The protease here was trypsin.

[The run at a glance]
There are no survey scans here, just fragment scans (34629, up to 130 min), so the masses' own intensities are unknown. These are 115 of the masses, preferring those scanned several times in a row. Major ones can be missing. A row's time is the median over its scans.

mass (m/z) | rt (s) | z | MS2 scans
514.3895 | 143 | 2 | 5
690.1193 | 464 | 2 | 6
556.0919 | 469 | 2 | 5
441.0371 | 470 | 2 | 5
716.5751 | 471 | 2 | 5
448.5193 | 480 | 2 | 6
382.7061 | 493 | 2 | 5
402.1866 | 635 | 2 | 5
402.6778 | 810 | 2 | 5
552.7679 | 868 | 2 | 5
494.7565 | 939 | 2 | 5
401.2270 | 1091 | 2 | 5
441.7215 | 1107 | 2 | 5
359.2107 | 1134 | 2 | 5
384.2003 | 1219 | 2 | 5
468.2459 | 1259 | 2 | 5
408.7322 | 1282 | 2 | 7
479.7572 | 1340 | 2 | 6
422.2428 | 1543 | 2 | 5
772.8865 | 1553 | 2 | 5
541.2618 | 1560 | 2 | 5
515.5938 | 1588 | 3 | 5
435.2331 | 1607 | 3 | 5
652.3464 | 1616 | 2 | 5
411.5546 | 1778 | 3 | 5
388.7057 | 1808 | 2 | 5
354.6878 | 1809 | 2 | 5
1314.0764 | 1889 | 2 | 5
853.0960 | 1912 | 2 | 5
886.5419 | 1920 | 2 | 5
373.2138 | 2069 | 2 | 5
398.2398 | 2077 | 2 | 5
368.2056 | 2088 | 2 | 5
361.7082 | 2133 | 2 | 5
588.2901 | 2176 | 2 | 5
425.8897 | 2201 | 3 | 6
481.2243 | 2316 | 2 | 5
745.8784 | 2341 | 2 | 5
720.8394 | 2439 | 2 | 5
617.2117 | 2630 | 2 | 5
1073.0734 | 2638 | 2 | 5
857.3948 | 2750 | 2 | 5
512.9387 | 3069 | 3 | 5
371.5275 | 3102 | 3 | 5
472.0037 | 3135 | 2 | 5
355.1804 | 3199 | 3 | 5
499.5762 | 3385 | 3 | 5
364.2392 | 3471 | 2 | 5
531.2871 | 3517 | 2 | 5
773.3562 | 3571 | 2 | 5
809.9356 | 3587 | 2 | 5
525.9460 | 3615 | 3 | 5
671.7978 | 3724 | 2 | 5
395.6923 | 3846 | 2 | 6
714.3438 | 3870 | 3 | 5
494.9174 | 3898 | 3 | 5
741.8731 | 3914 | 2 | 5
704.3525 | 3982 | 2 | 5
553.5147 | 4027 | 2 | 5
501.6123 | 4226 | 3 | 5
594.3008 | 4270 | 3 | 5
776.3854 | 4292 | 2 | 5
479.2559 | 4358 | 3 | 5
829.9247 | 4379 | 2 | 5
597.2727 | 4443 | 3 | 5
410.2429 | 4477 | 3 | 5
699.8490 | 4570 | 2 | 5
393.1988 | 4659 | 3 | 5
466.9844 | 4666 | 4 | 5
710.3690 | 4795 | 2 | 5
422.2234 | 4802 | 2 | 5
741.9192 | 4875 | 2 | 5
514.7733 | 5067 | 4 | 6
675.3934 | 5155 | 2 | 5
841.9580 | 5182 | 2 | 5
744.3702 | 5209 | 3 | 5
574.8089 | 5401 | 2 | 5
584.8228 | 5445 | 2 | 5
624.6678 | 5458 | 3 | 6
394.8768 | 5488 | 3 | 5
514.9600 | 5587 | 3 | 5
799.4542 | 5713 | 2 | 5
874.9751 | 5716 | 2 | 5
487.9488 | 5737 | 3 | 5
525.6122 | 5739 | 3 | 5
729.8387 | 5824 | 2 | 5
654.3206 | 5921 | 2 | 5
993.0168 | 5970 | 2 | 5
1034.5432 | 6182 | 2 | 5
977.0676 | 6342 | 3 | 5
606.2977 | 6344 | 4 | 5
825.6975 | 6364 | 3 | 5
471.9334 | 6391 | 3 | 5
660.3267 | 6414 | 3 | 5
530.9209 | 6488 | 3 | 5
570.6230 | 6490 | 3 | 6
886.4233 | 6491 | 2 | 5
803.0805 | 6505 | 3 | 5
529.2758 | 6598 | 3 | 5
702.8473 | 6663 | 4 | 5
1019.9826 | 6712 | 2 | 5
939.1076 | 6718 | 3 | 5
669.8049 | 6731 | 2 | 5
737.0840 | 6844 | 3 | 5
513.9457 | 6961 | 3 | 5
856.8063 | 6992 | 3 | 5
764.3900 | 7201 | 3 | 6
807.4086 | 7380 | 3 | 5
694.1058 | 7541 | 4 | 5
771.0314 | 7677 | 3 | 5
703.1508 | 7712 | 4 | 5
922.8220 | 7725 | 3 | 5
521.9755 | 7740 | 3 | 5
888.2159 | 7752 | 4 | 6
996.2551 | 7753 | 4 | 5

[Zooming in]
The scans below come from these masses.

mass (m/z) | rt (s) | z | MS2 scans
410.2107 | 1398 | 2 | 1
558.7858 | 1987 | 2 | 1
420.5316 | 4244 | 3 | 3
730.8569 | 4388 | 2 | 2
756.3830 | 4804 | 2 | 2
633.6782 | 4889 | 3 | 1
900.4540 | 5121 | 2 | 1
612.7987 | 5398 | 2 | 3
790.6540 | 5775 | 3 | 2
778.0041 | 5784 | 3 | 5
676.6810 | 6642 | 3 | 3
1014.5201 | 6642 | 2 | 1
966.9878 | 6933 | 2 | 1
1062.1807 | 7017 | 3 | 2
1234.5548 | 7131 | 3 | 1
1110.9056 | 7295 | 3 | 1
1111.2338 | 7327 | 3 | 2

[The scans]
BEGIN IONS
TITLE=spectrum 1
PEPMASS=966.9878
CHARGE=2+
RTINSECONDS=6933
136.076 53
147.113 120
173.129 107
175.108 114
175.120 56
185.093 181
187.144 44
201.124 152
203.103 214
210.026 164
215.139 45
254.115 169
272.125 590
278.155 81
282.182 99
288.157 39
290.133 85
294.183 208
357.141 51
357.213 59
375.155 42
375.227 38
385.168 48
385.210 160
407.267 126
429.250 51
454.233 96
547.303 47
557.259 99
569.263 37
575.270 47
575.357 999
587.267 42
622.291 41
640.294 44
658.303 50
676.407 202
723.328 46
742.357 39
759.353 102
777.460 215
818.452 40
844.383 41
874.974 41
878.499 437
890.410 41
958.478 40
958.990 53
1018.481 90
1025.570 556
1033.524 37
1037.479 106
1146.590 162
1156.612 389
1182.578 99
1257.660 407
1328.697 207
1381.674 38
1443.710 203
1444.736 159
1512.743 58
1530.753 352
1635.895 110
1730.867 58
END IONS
First choice: TTSLSDATMFTTTPALFK (99%)
Annotated peaks:
147.113: y1
173.129: internal SL-CO
175.108: a2
185.093: b2-H2O
201.124: internal SL
203.103: b2
272.125: b3-H2O
282.182: internal PAL
288.157: internal SLS
290.133: b3
294.183: y2
375.155: internal SDAT
385.210: b4-H2O
407.267: y3
429.250: internal PALF
575.357: y5
587.267: b6-H2O
658.303: b7-H2O
676.407: y6
759.353: b8-H2O
777.460: y7
878.499: y8
958.478: p-NH3++
1025.570: y9
1037.479: b10-H2O
1156.612: y10
1257.660: y11
1328.697: y12
1443.710: y13
1512.743: y14-H2O
1530.753: y14
1730.867: y16

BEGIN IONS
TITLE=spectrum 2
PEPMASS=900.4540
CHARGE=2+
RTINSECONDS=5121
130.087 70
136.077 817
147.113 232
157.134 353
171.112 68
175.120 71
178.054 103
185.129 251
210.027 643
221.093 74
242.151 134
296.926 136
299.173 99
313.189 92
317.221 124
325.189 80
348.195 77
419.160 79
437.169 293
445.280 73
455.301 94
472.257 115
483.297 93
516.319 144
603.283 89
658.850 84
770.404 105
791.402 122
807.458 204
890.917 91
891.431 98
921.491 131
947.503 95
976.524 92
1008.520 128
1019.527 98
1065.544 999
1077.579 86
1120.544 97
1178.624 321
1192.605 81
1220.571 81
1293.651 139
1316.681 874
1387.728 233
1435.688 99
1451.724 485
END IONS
First choice: ALYGTDLGSNYQAQGLK at M+1 (99%)
Annotated peaks:
130.087: y1-NH3
136.077: immonium Y
147.113: y1
157.134: a2
171.112: internal LG
185.129: b2
221.093: internal YG
299.173: internal QGL
317.221: y3
348.195: b3
437.169: internal YGTD
445.280: y4
516.319: y5
603.283: b6-H2O
791.402: b8
921.491: y8
1008.520: y9
1065.544: y10
1178.624: y11
1293.651: y12
1451.724: y14

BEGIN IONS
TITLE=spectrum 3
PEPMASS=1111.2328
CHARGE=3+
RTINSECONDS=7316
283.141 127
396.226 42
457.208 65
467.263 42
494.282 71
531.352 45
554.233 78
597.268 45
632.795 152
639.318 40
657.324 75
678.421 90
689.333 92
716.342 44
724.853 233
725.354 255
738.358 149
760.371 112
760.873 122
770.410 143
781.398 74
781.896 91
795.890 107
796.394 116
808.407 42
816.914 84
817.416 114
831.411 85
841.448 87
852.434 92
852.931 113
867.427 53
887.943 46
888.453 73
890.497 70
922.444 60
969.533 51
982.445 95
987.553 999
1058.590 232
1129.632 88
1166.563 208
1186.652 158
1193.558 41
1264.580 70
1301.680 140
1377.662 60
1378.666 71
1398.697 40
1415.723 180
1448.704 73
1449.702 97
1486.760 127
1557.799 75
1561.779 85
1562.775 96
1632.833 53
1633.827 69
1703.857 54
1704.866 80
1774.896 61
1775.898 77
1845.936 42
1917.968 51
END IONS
First choice: ALPGDHFPSPFPNAIAAAAANN(deam)GAAPPDFSLIAK (98%)
Annotated peaks:
283.141: internal PNA
396.226: internal PNAI
457.208: internal PPDF
467.263: internal PNAIA
494.282: y9++
531.352: y5
657.324: internal PPDFSL
678.421: y6
689.333: b13++
716.342: b14-NH3++
724.853: b14++
725.354: b14++ isotope
738.358: b7
781.398: b15++
781.896: b15++ isotope
808.407: b16-NH3++
816.914: b16++
817.416: b16++ isotope
852.434: b17++
852.931: b17++ isotope
887.943: b18++
888.453: b18++ isotope
890.497: y8
922.444: b9
987.553: y9
1058.590: y10
1129.632: y11
1166.563: b11
1186.652: y12
1301.680: y13
1377.662: b13
1378.666: b13 isotope
1398.697: y14-NH3
1415.723: y14
1448.704: b14
1449.702: b14 isotope
1486.760: y15
1557.799: y16
1561.779: b15
1562.775: b15 isotope
1632.833: b16
1633.827: b16 isotope
1703.857: b17
1704.866: b17 isotope
1774.896: b18
1775.898: b18 isotope
1845.936: b19

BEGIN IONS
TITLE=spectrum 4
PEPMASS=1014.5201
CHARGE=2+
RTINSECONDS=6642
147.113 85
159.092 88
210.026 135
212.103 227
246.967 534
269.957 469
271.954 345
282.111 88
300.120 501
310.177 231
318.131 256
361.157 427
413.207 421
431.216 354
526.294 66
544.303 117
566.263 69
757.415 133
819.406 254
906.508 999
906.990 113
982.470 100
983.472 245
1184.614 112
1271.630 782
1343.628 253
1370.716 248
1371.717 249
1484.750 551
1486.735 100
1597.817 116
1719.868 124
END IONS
First choice: DTTILNVSYDPTRELYK (50%); DTTLLNVSYDPTRELYK (50%)
Mass alone cannot separate the I and L versions.
Annotated peaks, assuming the first:
147.113: y1
300.120: b3-H2O
310.177: y2
318.131: b3
413.207: b4-H2O
431.216: b4
526.294: b5-H2O
544.303: b5
757.415: b7
906.508: y7
1184.614: y9
1271.630: y10
1370.716: y11
1371.717: y11 isotope
1484.750: y12
1597.817: y13

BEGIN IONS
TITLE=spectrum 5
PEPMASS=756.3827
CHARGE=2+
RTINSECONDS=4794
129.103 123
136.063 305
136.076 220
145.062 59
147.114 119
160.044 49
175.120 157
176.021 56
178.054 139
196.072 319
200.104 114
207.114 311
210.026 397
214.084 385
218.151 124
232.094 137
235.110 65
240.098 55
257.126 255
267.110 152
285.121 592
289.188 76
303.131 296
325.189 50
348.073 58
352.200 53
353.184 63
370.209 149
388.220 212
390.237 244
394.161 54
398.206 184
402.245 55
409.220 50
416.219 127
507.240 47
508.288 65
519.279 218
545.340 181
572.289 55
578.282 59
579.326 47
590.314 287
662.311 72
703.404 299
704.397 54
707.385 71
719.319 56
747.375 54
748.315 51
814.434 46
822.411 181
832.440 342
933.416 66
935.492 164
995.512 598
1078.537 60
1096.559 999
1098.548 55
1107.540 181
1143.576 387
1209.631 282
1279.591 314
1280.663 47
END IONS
First choice: GSSALTYELAETAAK (99%)
Annotated peaks:
129.103: y1-H2O
136.076: immonium Y
145.062: b2
147.114: y1
214.084: b3-H2O
218.151: y2
232.094: b3
285.121: b4-H2O
289.188: y3
303.131: b4
352.200: y7++
388.220: a5
390.237: y4
394.161: internal TYE
398.206: b5-H2O
416.219: b5
519.279: y5
590.314: y6
662.311: b7-H2O
703.404: y7
747.375: p-H2O++
814.434: y8-H2O
832.440: y8
995.512: y9
1078.537: y10-H2O
1096.559: y10
1209.631: y11
1280.663: y12
Probable co-eluting peptide: AYGDGDLDQAVYAR/2 at m/z 757.35, with y1 175.120, b2 235.110, y3 409.220, y4 508.288, y5 579.326, y6 707.385, y7 822.411, y12 1279.591

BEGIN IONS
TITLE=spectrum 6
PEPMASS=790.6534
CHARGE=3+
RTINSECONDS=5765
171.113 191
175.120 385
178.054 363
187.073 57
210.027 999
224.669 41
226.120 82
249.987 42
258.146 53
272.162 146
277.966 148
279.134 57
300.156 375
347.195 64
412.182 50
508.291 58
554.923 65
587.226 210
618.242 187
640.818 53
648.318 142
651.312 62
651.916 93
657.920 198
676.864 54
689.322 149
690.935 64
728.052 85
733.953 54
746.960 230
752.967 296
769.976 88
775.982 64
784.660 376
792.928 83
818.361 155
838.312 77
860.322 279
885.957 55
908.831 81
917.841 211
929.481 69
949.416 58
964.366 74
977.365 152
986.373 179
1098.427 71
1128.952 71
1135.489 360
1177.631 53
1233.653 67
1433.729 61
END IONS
First choice: IGEVHDGAATMDWMEQEQER and a calcium ion in place of two protons (+37.947 Da), position not fixed by the fragments (90%)
Annotated peaks:
171.113: b2
175.120: y1
187.073: internal GE
272.162: a3
300.156: b3
618.242: b12++
651.312: b6
689.322: y5
690.935: y17+++
733.953: y18+++
784.660: p-H2O+++
818.361: y6
860.322: y14++
908.831: y15-H2O++
917.841: y15++
949.416: y7
977.365: y16-H2O++
986.373: y16++
1098.427: b19++
1128.952: y19++
1135.489: y8

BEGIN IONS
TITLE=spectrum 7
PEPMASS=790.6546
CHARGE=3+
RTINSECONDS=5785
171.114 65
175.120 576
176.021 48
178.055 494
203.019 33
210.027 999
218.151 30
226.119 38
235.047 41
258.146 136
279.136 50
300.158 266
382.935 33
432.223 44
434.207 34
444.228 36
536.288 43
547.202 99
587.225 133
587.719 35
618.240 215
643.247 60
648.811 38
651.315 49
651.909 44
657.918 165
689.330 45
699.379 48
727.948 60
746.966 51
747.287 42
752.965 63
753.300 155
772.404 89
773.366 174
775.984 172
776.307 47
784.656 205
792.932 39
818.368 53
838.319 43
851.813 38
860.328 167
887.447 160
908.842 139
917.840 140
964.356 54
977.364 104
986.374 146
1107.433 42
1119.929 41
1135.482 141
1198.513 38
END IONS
Same precursor as scan 6 and at about the same time. A modification may sit on another residue here, which would move the fragments between the two sites. Recurring here: that scan's b12++, y1, y5, y6, y8, y14++, y15++ and y16++.
First choice: IGEVHDGAATMDWMEQEQER and a potassium ion in place of a proton (+37.956 Da), position not fixed by the fragments (90%)
Annotated peaks:
171.114: b2
175.120: y1
300.158: b3
432.223: y3
536.288: b5
618.240: b12++
651.315: b6
689.330: y5
752.965: y19+++
753.300: y19+++ isotope
784.656: p-H2O+++
818.368: y6
851.813: y14-NH3++
860.328: y14++
908.842: y15-H2O++
917.840: y15++
977.364: y16-H2O++
986.374: y16++
1119.929: y19-H2O++
1135.482: y8

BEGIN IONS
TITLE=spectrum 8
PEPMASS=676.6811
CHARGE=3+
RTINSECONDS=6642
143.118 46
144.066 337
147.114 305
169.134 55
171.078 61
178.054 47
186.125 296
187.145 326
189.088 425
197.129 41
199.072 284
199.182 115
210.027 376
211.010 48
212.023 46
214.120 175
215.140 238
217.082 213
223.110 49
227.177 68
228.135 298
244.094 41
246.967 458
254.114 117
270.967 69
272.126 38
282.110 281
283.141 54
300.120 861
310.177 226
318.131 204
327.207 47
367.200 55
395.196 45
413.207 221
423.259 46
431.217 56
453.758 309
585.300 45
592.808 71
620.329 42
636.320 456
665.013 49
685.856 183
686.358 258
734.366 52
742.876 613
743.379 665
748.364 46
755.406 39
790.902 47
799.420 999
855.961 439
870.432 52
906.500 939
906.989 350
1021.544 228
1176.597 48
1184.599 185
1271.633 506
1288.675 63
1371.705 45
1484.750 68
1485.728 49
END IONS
First choice: DTTILNVSYDPTRELYK (50%); DTTLLNVSYDPTRELYK (50%)
Mass alone cannot separate the I and L versions.
Annotated peaks, assuming the first:
147.114: y1
186.125: internal NV-CO
187.145: internal TI-CO
189.088: a2
197.129: internal TI-H2O
199.072: b2-H2O
199.182: internal IL-CO
214.120: internal NV
215.140: internal TI
217.082: b2
227.177: internal IL
228.135: internal LN
300.120: b3-H2O
310.177: y2
318.131: b3
327.207: internal LNV
413.207: b4-H2O
423.259: y3
431.217: b4
453.758: y7++
592.808: y9++
636.320: y10++
685.856: y11++
686.358: y11++ isotope
734.366: y12-NH3++
742.876: y12++
743.379: y12++ isotope
790.902: y13-NH3++
799.420: y13++
855.961: y14++
906.500: y7
1021.544: y8
1184.599: y9
1271.633: y10
1484.750: y12

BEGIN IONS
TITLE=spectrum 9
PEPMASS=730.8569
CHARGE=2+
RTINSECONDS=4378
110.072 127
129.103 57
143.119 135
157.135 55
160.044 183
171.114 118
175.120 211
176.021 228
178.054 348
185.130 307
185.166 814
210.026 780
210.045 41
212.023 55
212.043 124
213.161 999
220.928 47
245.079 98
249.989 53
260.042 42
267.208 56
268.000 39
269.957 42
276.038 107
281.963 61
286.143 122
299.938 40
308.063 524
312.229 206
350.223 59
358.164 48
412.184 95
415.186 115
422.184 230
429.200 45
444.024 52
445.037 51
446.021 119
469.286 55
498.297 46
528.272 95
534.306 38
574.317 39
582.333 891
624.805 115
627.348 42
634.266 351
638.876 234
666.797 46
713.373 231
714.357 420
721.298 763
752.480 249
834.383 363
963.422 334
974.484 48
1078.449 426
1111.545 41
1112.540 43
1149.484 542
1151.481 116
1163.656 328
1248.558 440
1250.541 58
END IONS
First choice: IVVADEISPDSC(cam)R (99%)
Annotated peaks:
143.119: internal VA-CO
171.114: internal VA
175.120: y1
185.166: a2
213.161: b2
245.079: internal DE
286.143: internal VAD
312.229: b3
358.164: internal DEI
415.186: internal VADE
422.184: y3
429.200: internal ADEI
498.297: b5
634.266: y5
721.298: y6
834.383: y7
963.422: y8
1078.449: y9
1149.484: y10
1248.558: y11

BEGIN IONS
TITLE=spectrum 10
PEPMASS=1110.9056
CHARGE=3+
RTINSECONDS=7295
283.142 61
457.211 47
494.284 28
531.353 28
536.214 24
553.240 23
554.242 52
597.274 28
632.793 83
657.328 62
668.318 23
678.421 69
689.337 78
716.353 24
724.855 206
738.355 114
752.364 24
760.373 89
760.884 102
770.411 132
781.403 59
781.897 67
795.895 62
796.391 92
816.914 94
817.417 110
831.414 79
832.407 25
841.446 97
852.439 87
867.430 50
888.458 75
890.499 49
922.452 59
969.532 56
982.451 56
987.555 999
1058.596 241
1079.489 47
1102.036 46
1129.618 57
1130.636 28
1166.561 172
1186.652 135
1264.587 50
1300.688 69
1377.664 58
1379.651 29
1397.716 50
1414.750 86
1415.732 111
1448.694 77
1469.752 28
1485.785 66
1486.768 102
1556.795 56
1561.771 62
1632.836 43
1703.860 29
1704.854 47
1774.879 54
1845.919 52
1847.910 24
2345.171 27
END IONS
Against scan 3, the neutral mass is about 0.98 Da lighter. Recurring here: scan 3's y5, y6, y8, y9, y9++, y10, y11 and y12. Shifted by that mass: that scan's y13 to 1300.688, y14 to 1414.750, y15 to 1485.785, y16 to 1556.795.
First choice: ALPGDHFPSPFPNAIAAAAANNGAAPPDFSLIAK (99%)
Annotated peaks:
283.142: internal PNA
457.211: internal PPDF
494.284: y9++
531.353: y5
554.242: internal PGDHF
657.328: internal PPDFSL
678.421: y6
689.337: b13++
724.855: b14++
738.355: b7
781.403: b15++
816.914: b16++
817.417: b16++ isotope
841.446: y18-NH3++
852.439: b17++
890.499: y8
922.452: b9
969.532: y9-H2O
987.555: y9
1058.596: y10
1129.618: y11
1166.561: b11
1186.652: y12
1300.688: y13
1377.664: b13
1397.716: y14-NH3
1414.750: y14
1448.694: b14
1485.785: y15
1556.795: y16
1561.771: b15
1632.836: b16
1703.860: b17
1704.854: b17 isotope
1774.879: b18
1845.919: b19

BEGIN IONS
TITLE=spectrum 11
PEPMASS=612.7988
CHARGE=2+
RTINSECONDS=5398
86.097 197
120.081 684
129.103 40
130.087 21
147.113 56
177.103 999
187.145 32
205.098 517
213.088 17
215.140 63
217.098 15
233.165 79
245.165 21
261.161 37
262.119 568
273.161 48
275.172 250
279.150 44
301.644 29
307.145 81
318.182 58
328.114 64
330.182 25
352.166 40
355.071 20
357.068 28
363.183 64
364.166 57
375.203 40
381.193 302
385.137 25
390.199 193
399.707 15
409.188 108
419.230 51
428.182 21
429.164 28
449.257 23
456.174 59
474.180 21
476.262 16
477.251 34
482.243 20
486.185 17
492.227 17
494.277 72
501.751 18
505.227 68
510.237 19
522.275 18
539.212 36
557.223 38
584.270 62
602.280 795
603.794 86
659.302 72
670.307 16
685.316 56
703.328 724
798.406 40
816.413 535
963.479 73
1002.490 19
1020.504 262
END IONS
First choice: GFGFITPDDGAK (99%)
Annotated peaks:
86.097: immonium L/I
120.081: immonium F
129.103: y1-H2O
130.087: y1-NH3
147.113: y1
177.103: a2
187.145: internal IT-CO
205.098: b2
213.088: internal PD
215.140: internal IT
233.165: internal FI-CO
261.161: internal FI
262.119: b3
275.172: y3
301.644: y6++
318.182: internal GFI
328.114: internal PDD
352.166: y7++
381.193: a4
385.137: internal PDDG
390.199: y4
399.707: y8-H2O++
409.188: b4
419.230: internal GFIT
429.164: internal TPDD
456.174: internal PDDGA
482.243: y9++
494.277: a5
501.751: y10-H2O++
505.227: y5
522.275: b5
584.270: y6-H2O
602.280: y6
603.794: p-H2O++
685.316: y7-H2O
703.328: y7
798.406: y8-H2O
816.413: y8
963.479: y9
1002.490: y10-H2O
1020.504: y10

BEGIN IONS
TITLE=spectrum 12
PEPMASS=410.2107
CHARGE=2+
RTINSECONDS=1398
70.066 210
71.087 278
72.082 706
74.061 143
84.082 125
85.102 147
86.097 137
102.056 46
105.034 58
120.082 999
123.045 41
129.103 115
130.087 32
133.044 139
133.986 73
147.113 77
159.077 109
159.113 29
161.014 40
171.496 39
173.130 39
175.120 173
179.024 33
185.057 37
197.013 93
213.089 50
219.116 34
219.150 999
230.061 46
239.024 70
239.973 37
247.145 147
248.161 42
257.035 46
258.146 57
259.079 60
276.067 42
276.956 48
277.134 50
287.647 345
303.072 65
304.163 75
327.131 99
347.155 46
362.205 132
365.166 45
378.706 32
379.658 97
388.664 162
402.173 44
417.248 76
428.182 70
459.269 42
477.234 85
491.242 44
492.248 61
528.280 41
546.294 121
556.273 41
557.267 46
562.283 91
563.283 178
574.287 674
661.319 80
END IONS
First choice: TGVAAMNR (90%)
Annotated peaks:
72.082: immonium V
74.061: a1
159.077: b2
175.120: y1
258.146: b3
491.242: y4
562.283: y5

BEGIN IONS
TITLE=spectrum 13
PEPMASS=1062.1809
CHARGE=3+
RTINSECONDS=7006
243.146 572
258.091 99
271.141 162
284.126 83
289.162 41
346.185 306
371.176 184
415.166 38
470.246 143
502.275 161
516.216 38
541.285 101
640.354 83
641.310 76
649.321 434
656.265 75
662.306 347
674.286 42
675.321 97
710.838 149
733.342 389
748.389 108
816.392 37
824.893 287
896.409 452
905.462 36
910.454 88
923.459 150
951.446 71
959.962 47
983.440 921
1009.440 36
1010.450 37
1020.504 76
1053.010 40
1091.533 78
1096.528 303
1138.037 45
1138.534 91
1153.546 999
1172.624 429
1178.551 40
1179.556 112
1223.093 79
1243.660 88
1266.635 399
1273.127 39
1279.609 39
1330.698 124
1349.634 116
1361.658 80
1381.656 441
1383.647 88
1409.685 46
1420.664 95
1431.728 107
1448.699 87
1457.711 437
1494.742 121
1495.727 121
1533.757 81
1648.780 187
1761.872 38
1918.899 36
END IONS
First choice: GGGVPC(cam)LVAVHQDASGNALDLGLSYAC(cam)GVGGGR (99%)
Annotated peaks:
243.146: a4
258.091: internal PC(cam)
271.141: b4
289.162: y3
346.185: y4
371.176: internal PC(cam)L
470.246: internal VPC(cam)L
502.275: y6
541.285: internal PC(cam)LVA
640.354: internal PC(cam)LVAV
641.310: b7
662.306: y7
733.342: y8
896.409: y9
951.446: b20-NH3++
959.962: b20++
983.440: y10
1096.528: y11
1138.037: y23++
1138.534: y23++ isotope
1153.546: y12
1178.551: y24-H2O++
1223.093: y25++
1266.635: y13
1361.658: b14
1381.656: y14
1448.699: b15
1457.711: y29++
1494.742: y15
1918.899: b20

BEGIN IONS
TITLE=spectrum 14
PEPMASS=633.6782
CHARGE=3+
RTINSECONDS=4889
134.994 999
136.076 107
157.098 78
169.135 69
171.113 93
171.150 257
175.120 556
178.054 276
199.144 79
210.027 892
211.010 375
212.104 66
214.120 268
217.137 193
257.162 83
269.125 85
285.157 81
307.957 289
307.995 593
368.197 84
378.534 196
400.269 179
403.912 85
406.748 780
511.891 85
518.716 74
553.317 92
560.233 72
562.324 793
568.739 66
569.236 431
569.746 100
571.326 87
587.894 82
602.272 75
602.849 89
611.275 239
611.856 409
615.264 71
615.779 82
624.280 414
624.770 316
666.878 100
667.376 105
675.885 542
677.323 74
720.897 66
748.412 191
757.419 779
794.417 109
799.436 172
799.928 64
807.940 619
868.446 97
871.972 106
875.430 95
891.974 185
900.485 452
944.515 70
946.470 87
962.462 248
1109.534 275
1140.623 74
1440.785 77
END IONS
First choice: VGGATYQVPVDVRPERR (99%)
Annotated peaks:
136.076: immonium Y
157.098: b2
175.120: y1
214.120: b3
257.162: a4
285.157: b4
368.197: b5-H2O
406.748: y6++
553.317: y9-H2O++
562.324: y9++
602.849: y10-H2O++
611.856: y10++
666.878: y11-H2O++
667.376: y11-NH3++
675.885: y11++
677.323: b7
748.412: y12-H2O++
757.419: y12++
799.436: y13-NH3++
807.940: y13++
871.972: y15++
891.974: y16-NH3++
900.485: y16++

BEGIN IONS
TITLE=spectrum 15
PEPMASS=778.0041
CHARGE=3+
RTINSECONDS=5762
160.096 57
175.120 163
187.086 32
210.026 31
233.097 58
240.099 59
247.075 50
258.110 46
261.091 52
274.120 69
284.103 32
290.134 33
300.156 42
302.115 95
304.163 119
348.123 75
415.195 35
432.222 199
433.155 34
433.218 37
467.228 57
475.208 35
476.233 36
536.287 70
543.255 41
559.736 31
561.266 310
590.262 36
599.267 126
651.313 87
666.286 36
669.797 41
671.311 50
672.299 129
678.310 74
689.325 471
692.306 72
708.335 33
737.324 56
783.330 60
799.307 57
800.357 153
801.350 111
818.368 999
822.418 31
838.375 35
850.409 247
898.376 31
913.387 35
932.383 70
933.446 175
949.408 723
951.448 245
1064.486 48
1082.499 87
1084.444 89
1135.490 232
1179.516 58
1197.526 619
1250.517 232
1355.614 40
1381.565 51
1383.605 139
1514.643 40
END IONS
Relative to scan 6, this peptide measures about 37.95 Da lighter. The peaks in common include scan 6's b3, b6, y1, y5, y6, y7 and y8. Moved by the same mass, divided by the ion's charge: scan 6's b12++ to 599.267.
First choice: IGEVHDGAATMDWMEQEQER (99%)
Annotated peaks:
175.120: y1
233.097: internal TM
240.099: internal EQ-H2O
247.075: internal MD
258.110: internal EQ
261.091: internal ME
274.120: internal DW-CO
300.156: b3
302.115: internal DW
304.163: y2
348.123: internal TMD
415.195: y3-NH3
432.222: y3
433.155: internal MDW
467.228: b10-H2O++
475.208: y7++
476.233: b10++
536.287: b5
543.255: y4-H2O
559.736: y8-NH3++
561.266: y4
590.262: b12-H2O++
599.267: b12++
651.313: b6
671.311: y5-H2O
672.299: y5-NH3
689.325: y5
692.306: b13++
708.335: b7
800.357: y6-H2O
818.368: y6
822.418: a9
850.409: b9
932.383: y7-NH3
933.446: b10-H2O
949.408: y7
1064.486: b11-H2O
1082.499: b11
1135.490: y8
1179.516: b12-H2O
1197.526: b12
1250.517: y9
1355.614: a13
1381.565: y10
1383.605: b13
1514.643: b14

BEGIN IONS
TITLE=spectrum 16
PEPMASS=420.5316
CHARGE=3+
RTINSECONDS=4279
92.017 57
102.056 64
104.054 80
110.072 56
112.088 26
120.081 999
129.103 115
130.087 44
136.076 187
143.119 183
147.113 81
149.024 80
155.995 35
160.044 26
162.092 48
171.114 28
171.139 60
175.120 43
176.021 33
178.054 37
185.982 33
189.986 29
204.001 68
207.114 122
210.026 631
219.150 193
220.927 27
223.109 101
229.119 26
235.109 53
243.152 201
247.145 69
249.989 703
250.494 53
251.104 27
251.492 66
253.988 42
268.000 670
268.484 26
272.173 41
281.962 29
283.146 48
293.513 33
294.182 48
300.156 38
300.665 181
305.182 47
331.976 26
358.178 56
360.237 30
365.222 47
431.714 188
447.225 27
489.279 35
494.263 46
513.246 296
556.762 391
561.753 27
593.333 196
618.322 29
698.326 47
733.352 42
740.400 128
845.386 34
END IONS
First choice: FSYFDDGRPR (99%)
Annotated peaks:
112.088: immonium R-NH3
120.081: immonium F
136.076: immonium Y
175.120: y1
207.114: a2
235.109: b2
243.152: y4++
272.173: y2
300.665: y5++
358.178: y6++
431.714: y7++
513.246: y8++
556.762: y9++
698.326: y6-NH3

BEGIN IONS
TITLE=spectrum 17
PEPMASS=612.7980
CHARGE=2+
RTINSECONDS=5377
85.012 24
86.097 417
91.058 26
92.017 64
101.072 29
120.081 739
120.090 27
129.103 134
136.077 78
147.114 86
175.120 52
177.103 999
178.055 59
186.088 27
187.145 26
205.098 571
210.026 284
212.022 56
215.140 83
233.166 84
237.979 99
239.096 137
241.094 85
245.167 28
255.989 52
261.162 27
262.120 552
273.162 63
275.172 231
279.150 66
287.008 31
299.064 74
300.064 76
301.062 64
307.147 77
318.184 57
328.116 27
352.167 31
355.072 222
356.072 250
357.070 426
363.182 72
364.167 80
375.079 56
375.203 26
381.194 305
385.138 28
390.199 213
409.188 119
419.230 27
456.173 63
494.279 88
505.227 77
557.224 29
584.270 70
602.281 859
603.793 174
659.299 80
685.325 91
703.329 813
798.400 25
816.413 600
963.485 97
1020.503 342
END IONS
The same precursor as scan 11 and at about the same time. Shared peaks include scan 11's y4, y5, y6, y7, y7++, y8, y9 and y10.
First choice: GFGFITPDDGAK (99%)
Annotated peaks:
86.097: immonium L/I
120.081: immonium F
129.103: y1-H2O
147.114: y1
177.103: a2
187.145: internal IT-CO
205.098: b2
215.140: internal IT
233.166: internal FI-CO
261.162: internal FI
262.120: b3
275.172: y3
318.184: internal GFI
328.116: internal PDD
352.167: y7++
381.194: a4
385.138: internal PDDG
390.199: y4
409.188: b4
419.230: internal GFIT
456.173: internal PDDGA
505.227: y5
584.270: y6-H2O
602.281: y6
603.793: p-H2O++
685.325: y7-H2O
703.329: y7
798.400: y8-H2O
816.413: y8
963.485: y9
1020.503: y10

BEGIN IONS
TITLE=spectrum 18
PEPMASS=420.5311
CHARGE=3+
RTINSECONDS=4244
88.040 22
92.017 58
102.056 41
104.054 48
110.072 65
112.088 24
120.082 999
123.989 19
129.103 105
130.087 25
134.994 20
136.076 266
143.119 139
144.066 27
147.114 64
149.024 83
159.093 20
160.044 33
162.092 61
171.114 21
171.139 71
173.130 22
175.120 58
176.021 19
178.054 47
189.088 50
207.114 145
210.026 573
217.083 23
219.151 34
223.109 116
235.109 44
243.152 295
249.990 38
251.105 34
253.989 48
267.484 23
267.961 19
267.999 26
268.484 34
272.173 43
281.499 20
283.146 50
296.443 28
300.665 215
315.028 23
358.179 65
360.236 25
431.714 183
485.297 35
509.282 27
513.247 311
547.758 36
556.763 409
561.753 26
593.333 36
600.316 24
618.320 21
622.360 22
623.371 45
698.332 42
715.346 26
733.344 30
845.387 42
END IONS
The same precursor as scan 16. The peaks in common include that scan's y1, y2, y4++, y5++, y6++, y7++, y8++ and y9++.
First choice: FSYFDDGRPR (99%)
Annotated peaks:
88.040: immonium D
112.088: immonium R-NH3
120.082: immonium F
136.076: immonium Y
175.120: y1
207.114: a2
223.109: internal SY-CO
235.109: b2
243.152: y4++
251.105: internal SY
272.173: y2
300.665: y5++
358.179: y6++
431.714: y7++
485.297: y4
513.247: y8++
547.758: y9-H2O++
556.763: y9++
698.332: y6-NH3
715.346: y6
845.387: y7-NH3

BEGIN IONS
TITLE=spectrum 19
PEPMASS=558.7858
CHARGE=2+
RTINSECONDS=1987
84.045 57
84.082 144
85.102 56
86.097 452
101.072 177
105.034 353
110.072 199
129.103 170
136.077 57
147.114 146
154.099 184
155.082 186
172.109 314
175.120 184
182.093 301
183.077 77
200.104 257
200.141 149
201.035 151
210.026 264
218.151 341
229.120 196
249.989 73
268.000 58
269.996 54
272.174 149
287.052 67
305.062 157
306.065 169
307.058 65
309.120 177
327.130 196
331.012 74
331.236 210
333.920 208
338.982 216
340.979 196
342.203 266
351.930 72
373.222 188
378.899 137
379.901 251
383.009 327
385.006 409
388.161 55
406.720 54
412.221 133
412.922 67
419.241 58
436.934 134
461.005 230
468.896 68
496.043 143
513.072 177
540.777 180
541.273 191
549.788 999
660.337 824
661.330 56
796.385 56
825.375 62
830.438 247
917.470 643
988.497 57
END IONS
First choice: QASGLTGETPR (99%)
Annotated peaks:
84.045: immonium E-H2O
86.097: immonium L/I
101.072: a1
172.109: a2
175.120: y1
182.093: b2-H2O
183.077: b2-NH3
200.104: b2
272.174: y2
327.130: b4-NH3
373.222: y3
406.720: y8-H2O++
541.273: y5-H2O
549.788: p-H2O++
660.337: y6
830.438: y8
917.470: y9
988.497: y10

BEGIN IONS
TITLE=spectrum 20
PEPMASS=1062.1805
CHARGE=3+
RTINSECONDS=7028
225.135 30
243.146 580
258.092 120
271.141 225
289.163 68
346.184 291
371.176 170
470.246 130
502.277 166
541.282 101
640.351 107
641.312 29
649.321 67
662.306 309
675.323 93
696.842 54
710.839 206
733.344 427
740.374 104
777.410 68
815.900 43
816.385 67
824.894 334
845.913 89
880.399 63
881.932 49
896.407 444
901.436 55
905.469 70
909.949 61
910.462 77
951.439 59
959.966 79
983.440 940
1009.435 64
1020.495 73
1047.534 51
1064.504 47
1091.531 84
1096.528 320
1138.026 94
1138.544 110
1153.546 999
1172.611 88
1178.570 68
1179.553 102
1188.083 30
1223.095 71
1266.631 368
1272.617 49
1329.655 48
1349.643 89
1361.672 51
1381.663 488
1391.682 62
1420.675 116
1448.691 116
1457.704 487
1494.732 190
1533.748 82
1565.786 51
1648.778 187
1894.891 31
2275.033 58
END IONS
Same precursor as scan 13 and at about the same time. Recurring here: scan 13's y11, y12, y13, y14, y15, y23++, y25++ and y29++.
First choice: GGGVPC(cam)LVAVHQDASGNALDLGLSYAC(cam)GVGGGR (99%)
Annotated peaks:
243.146: a4
258.092: internal PC(cam)
271.141: b4
289.163: y3
346.184: y4
371.176: internal PC(cam)L
470.246: internal VPC(cam)L
502.277: y6
541.282: internal PC(cam)LVA
640.351: internal PC(cam)LVAV
641.312: b7
662.306: y7
733.344: y8
740.374: b8
845.913: b18++
896.407: y9
951.439: b20-NH3++
959.966: b20++
983.440: y10
1047.534: b11
1096.528: y11
1138.026: y23++
1153.546: y12
1178.570: y24-H2O++
1223.095: y25++
1266.631: y13
1272.617: y26++
1361.672: b14
1381.663: y14
1448.691: b15
1457.704: y29++
1494.732: y15
1565.786: y16
1894.891: y20
2275.033: y23

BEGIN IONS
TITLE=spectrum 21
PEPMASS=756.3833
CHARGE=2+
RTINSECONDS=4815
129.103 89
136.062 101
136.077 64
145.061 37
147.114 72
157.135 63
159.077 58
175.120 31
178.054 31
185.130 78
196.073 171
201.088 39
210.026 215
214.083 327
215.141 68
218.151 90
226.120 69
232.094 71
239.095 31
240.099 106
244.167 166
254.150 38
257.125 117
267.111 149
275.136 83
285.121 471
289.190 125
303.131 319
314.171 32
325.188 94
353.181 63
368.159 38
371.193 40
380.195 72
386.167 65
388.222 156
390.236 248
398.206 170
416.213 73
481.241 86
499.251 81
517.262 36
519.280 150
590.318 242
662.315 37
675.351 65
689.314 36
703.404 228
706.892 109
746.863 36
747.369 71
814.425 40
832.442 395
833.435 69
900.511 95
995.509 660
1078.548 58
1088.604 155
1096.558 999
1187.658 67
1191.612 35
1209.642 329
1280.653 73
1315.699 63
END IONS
Same precursor as scan 5 and at about the same time. Recurring here: scan 5's y4, y5, y6, y7, y8, y9, y10 and y11.
First choice: GSSALTYELAETAAK (99%)
Annotated peaks:
129.103: y1-H2O
136.077: immonium Y
145.061: b2
147.114: y1
157.135: internal AL-CO
159.077: internal SA
185.130: internal AL
201.088: internal AE
214.083: b3-H2O
215.141: internal LT
218.151: y2
232.094: b3
275.136: a4
285.121: b4-H2O
289.190: y3
303.131: b4
314.171: internal ELA
388.222: a5
390.236: y4
398.206: b5-H2O
416.213: b5
499.251: b6-H2O
517.262: b6
519.280: y5
590.318: y6
662.315: b7-H2O
675.351: y13-H2O++
703.404: y7
814.425: y8-H2O
832.442: y8
995.509: y9
1078.548: y10-H2O
1096.558: y10
1209.642: y11

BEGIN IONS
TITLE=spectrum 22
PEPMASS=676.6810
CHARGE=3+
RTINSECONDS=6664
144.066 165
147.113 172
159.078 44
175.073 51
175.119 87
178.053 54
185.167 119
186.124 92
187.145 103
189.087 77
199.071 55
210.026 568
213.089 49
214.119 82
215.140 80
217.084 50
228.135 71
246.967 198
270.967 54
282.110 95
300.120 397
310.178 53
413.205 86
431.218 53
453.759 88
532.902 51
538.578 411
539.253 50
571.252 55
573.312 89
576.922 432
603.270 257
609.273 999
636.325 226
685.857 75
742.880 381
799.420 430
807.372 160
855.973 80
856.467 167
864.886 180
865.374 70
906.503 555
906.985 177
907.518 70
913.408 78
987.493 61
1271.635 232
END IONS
First choice: DTTILNVSYDPTRELYK (50%); DTTLLNVSYDPTRELYK (50%)
Mass alone cannot separate the I and L versions.
Annotated peaks, assuming the first:
147.113: y1
189.087: a2
199.071: b2-H2O
217.084: b2
300.120: b3-H2O
310.178: y2
413.205: b4-H2O
431.218: b4
453.759: y7++
636.325: y10++
685.857: y11++
742.880: y12++
799.420: y13++
855.973: y14++
906.503: y7
1271.635: y10

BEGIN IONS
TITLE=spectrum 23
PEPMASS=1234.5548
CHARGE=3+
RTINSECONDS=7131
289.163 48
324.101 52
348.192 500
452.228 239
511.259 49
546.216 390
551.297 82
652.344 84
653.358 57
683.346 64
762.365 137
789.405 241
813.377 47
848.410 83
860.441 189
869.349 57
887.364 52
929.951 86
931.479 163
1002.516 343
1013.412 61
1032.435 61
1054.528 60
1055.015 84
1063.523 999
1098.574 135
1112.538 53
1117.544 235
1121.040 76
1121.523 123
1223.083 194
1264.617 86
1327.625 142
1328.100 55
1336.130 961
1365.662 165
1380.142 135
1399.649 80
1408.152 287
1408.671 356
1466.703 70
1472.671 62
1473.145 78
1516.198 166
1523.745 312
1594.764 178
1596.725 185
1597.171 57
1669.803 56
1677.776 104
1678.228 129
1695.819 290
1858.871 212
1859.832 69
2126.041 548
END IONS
First choice: TFVYC(cam)SEGSPEGFDPGLYTAGTTFDAAAHTVYNR (99%)
Annotated peaks:
289.163: y2
324.101: internal YC(cam)
348.192: b3
452.228: y3
511.259: b4
551.297: y4
652.344: y5
762.365: y14++
789.405: y6
848.410: y16++
860.441: y7
869.349: b7-H2O
887.364: b7
929.951: y17++
931.479: y8
1002.516: y9
1013.412: b9-H2O
1054.528: y20-H2O++
1055.015: y20-NH3++
1063.523: y20++
1117.544: y10
1121.040: y21++
1223.083: y23++
1264.617: y11
1327.625: y25-NH3++
1336.130: y25++
1365.662: y12
1399.649: y27-NH3++
1408.152: y27++
1466.703: y13
1472.671: y28++
1516.198: y29++
1523.745: y14
1594.764: y15
1695.819: y16
1858.871: y17
2126.041: y20

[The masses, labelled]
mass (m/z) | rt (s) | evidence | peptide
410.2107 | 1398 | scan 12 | TGVAAMNR
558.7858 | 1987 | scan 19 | QASGLTGETPR
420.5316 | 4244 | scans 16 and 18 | FSYFDDGRPR
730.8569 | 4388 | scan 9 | IVVADEISPDSC(cam)R
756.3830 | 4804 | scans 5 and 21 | GSSALTYELAETAAK
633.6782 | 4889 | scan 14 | VGGATYQVPVDVRPERR
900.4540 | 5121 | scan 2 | ALYGTDLGSNYQAQGLK at M+1
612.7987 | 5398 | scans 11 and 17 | GFGFITPDDGAK
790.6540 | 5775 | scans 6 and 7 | IGEVHDGAATMDWMEQEQER + a potassium ion in place of a proton (+37.956 Da) (site open)
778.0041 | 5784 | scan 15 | IGEVHDGAATMDWMEQEQER
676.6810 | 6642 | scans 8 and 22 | DTTILNVSYDPTRELYK (I or L uncertain)
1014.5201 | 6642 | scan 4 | DTTILNVSYDPTRELYK (I or L uncertain)
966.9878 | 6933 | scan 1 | TTSLSDATMFTTTPALFK
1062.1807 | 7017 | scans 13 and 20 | GGGVPC(cam)LVAVHQDASGNALDLGLSYAC(cam)GVGGGR
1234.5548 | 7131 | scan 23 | TFVYC(cam)SEGSPEGFDPGLYTAGTTFDAAAHTVYNR
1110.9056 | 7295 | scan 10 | ALPGDHFPSPFPNAIAAAAANNGAAPPDFSLIAK
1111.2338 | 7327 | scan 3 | ALPGDHFPSPFPNAIAAAAANN(deam)GAAPPDFSLIAK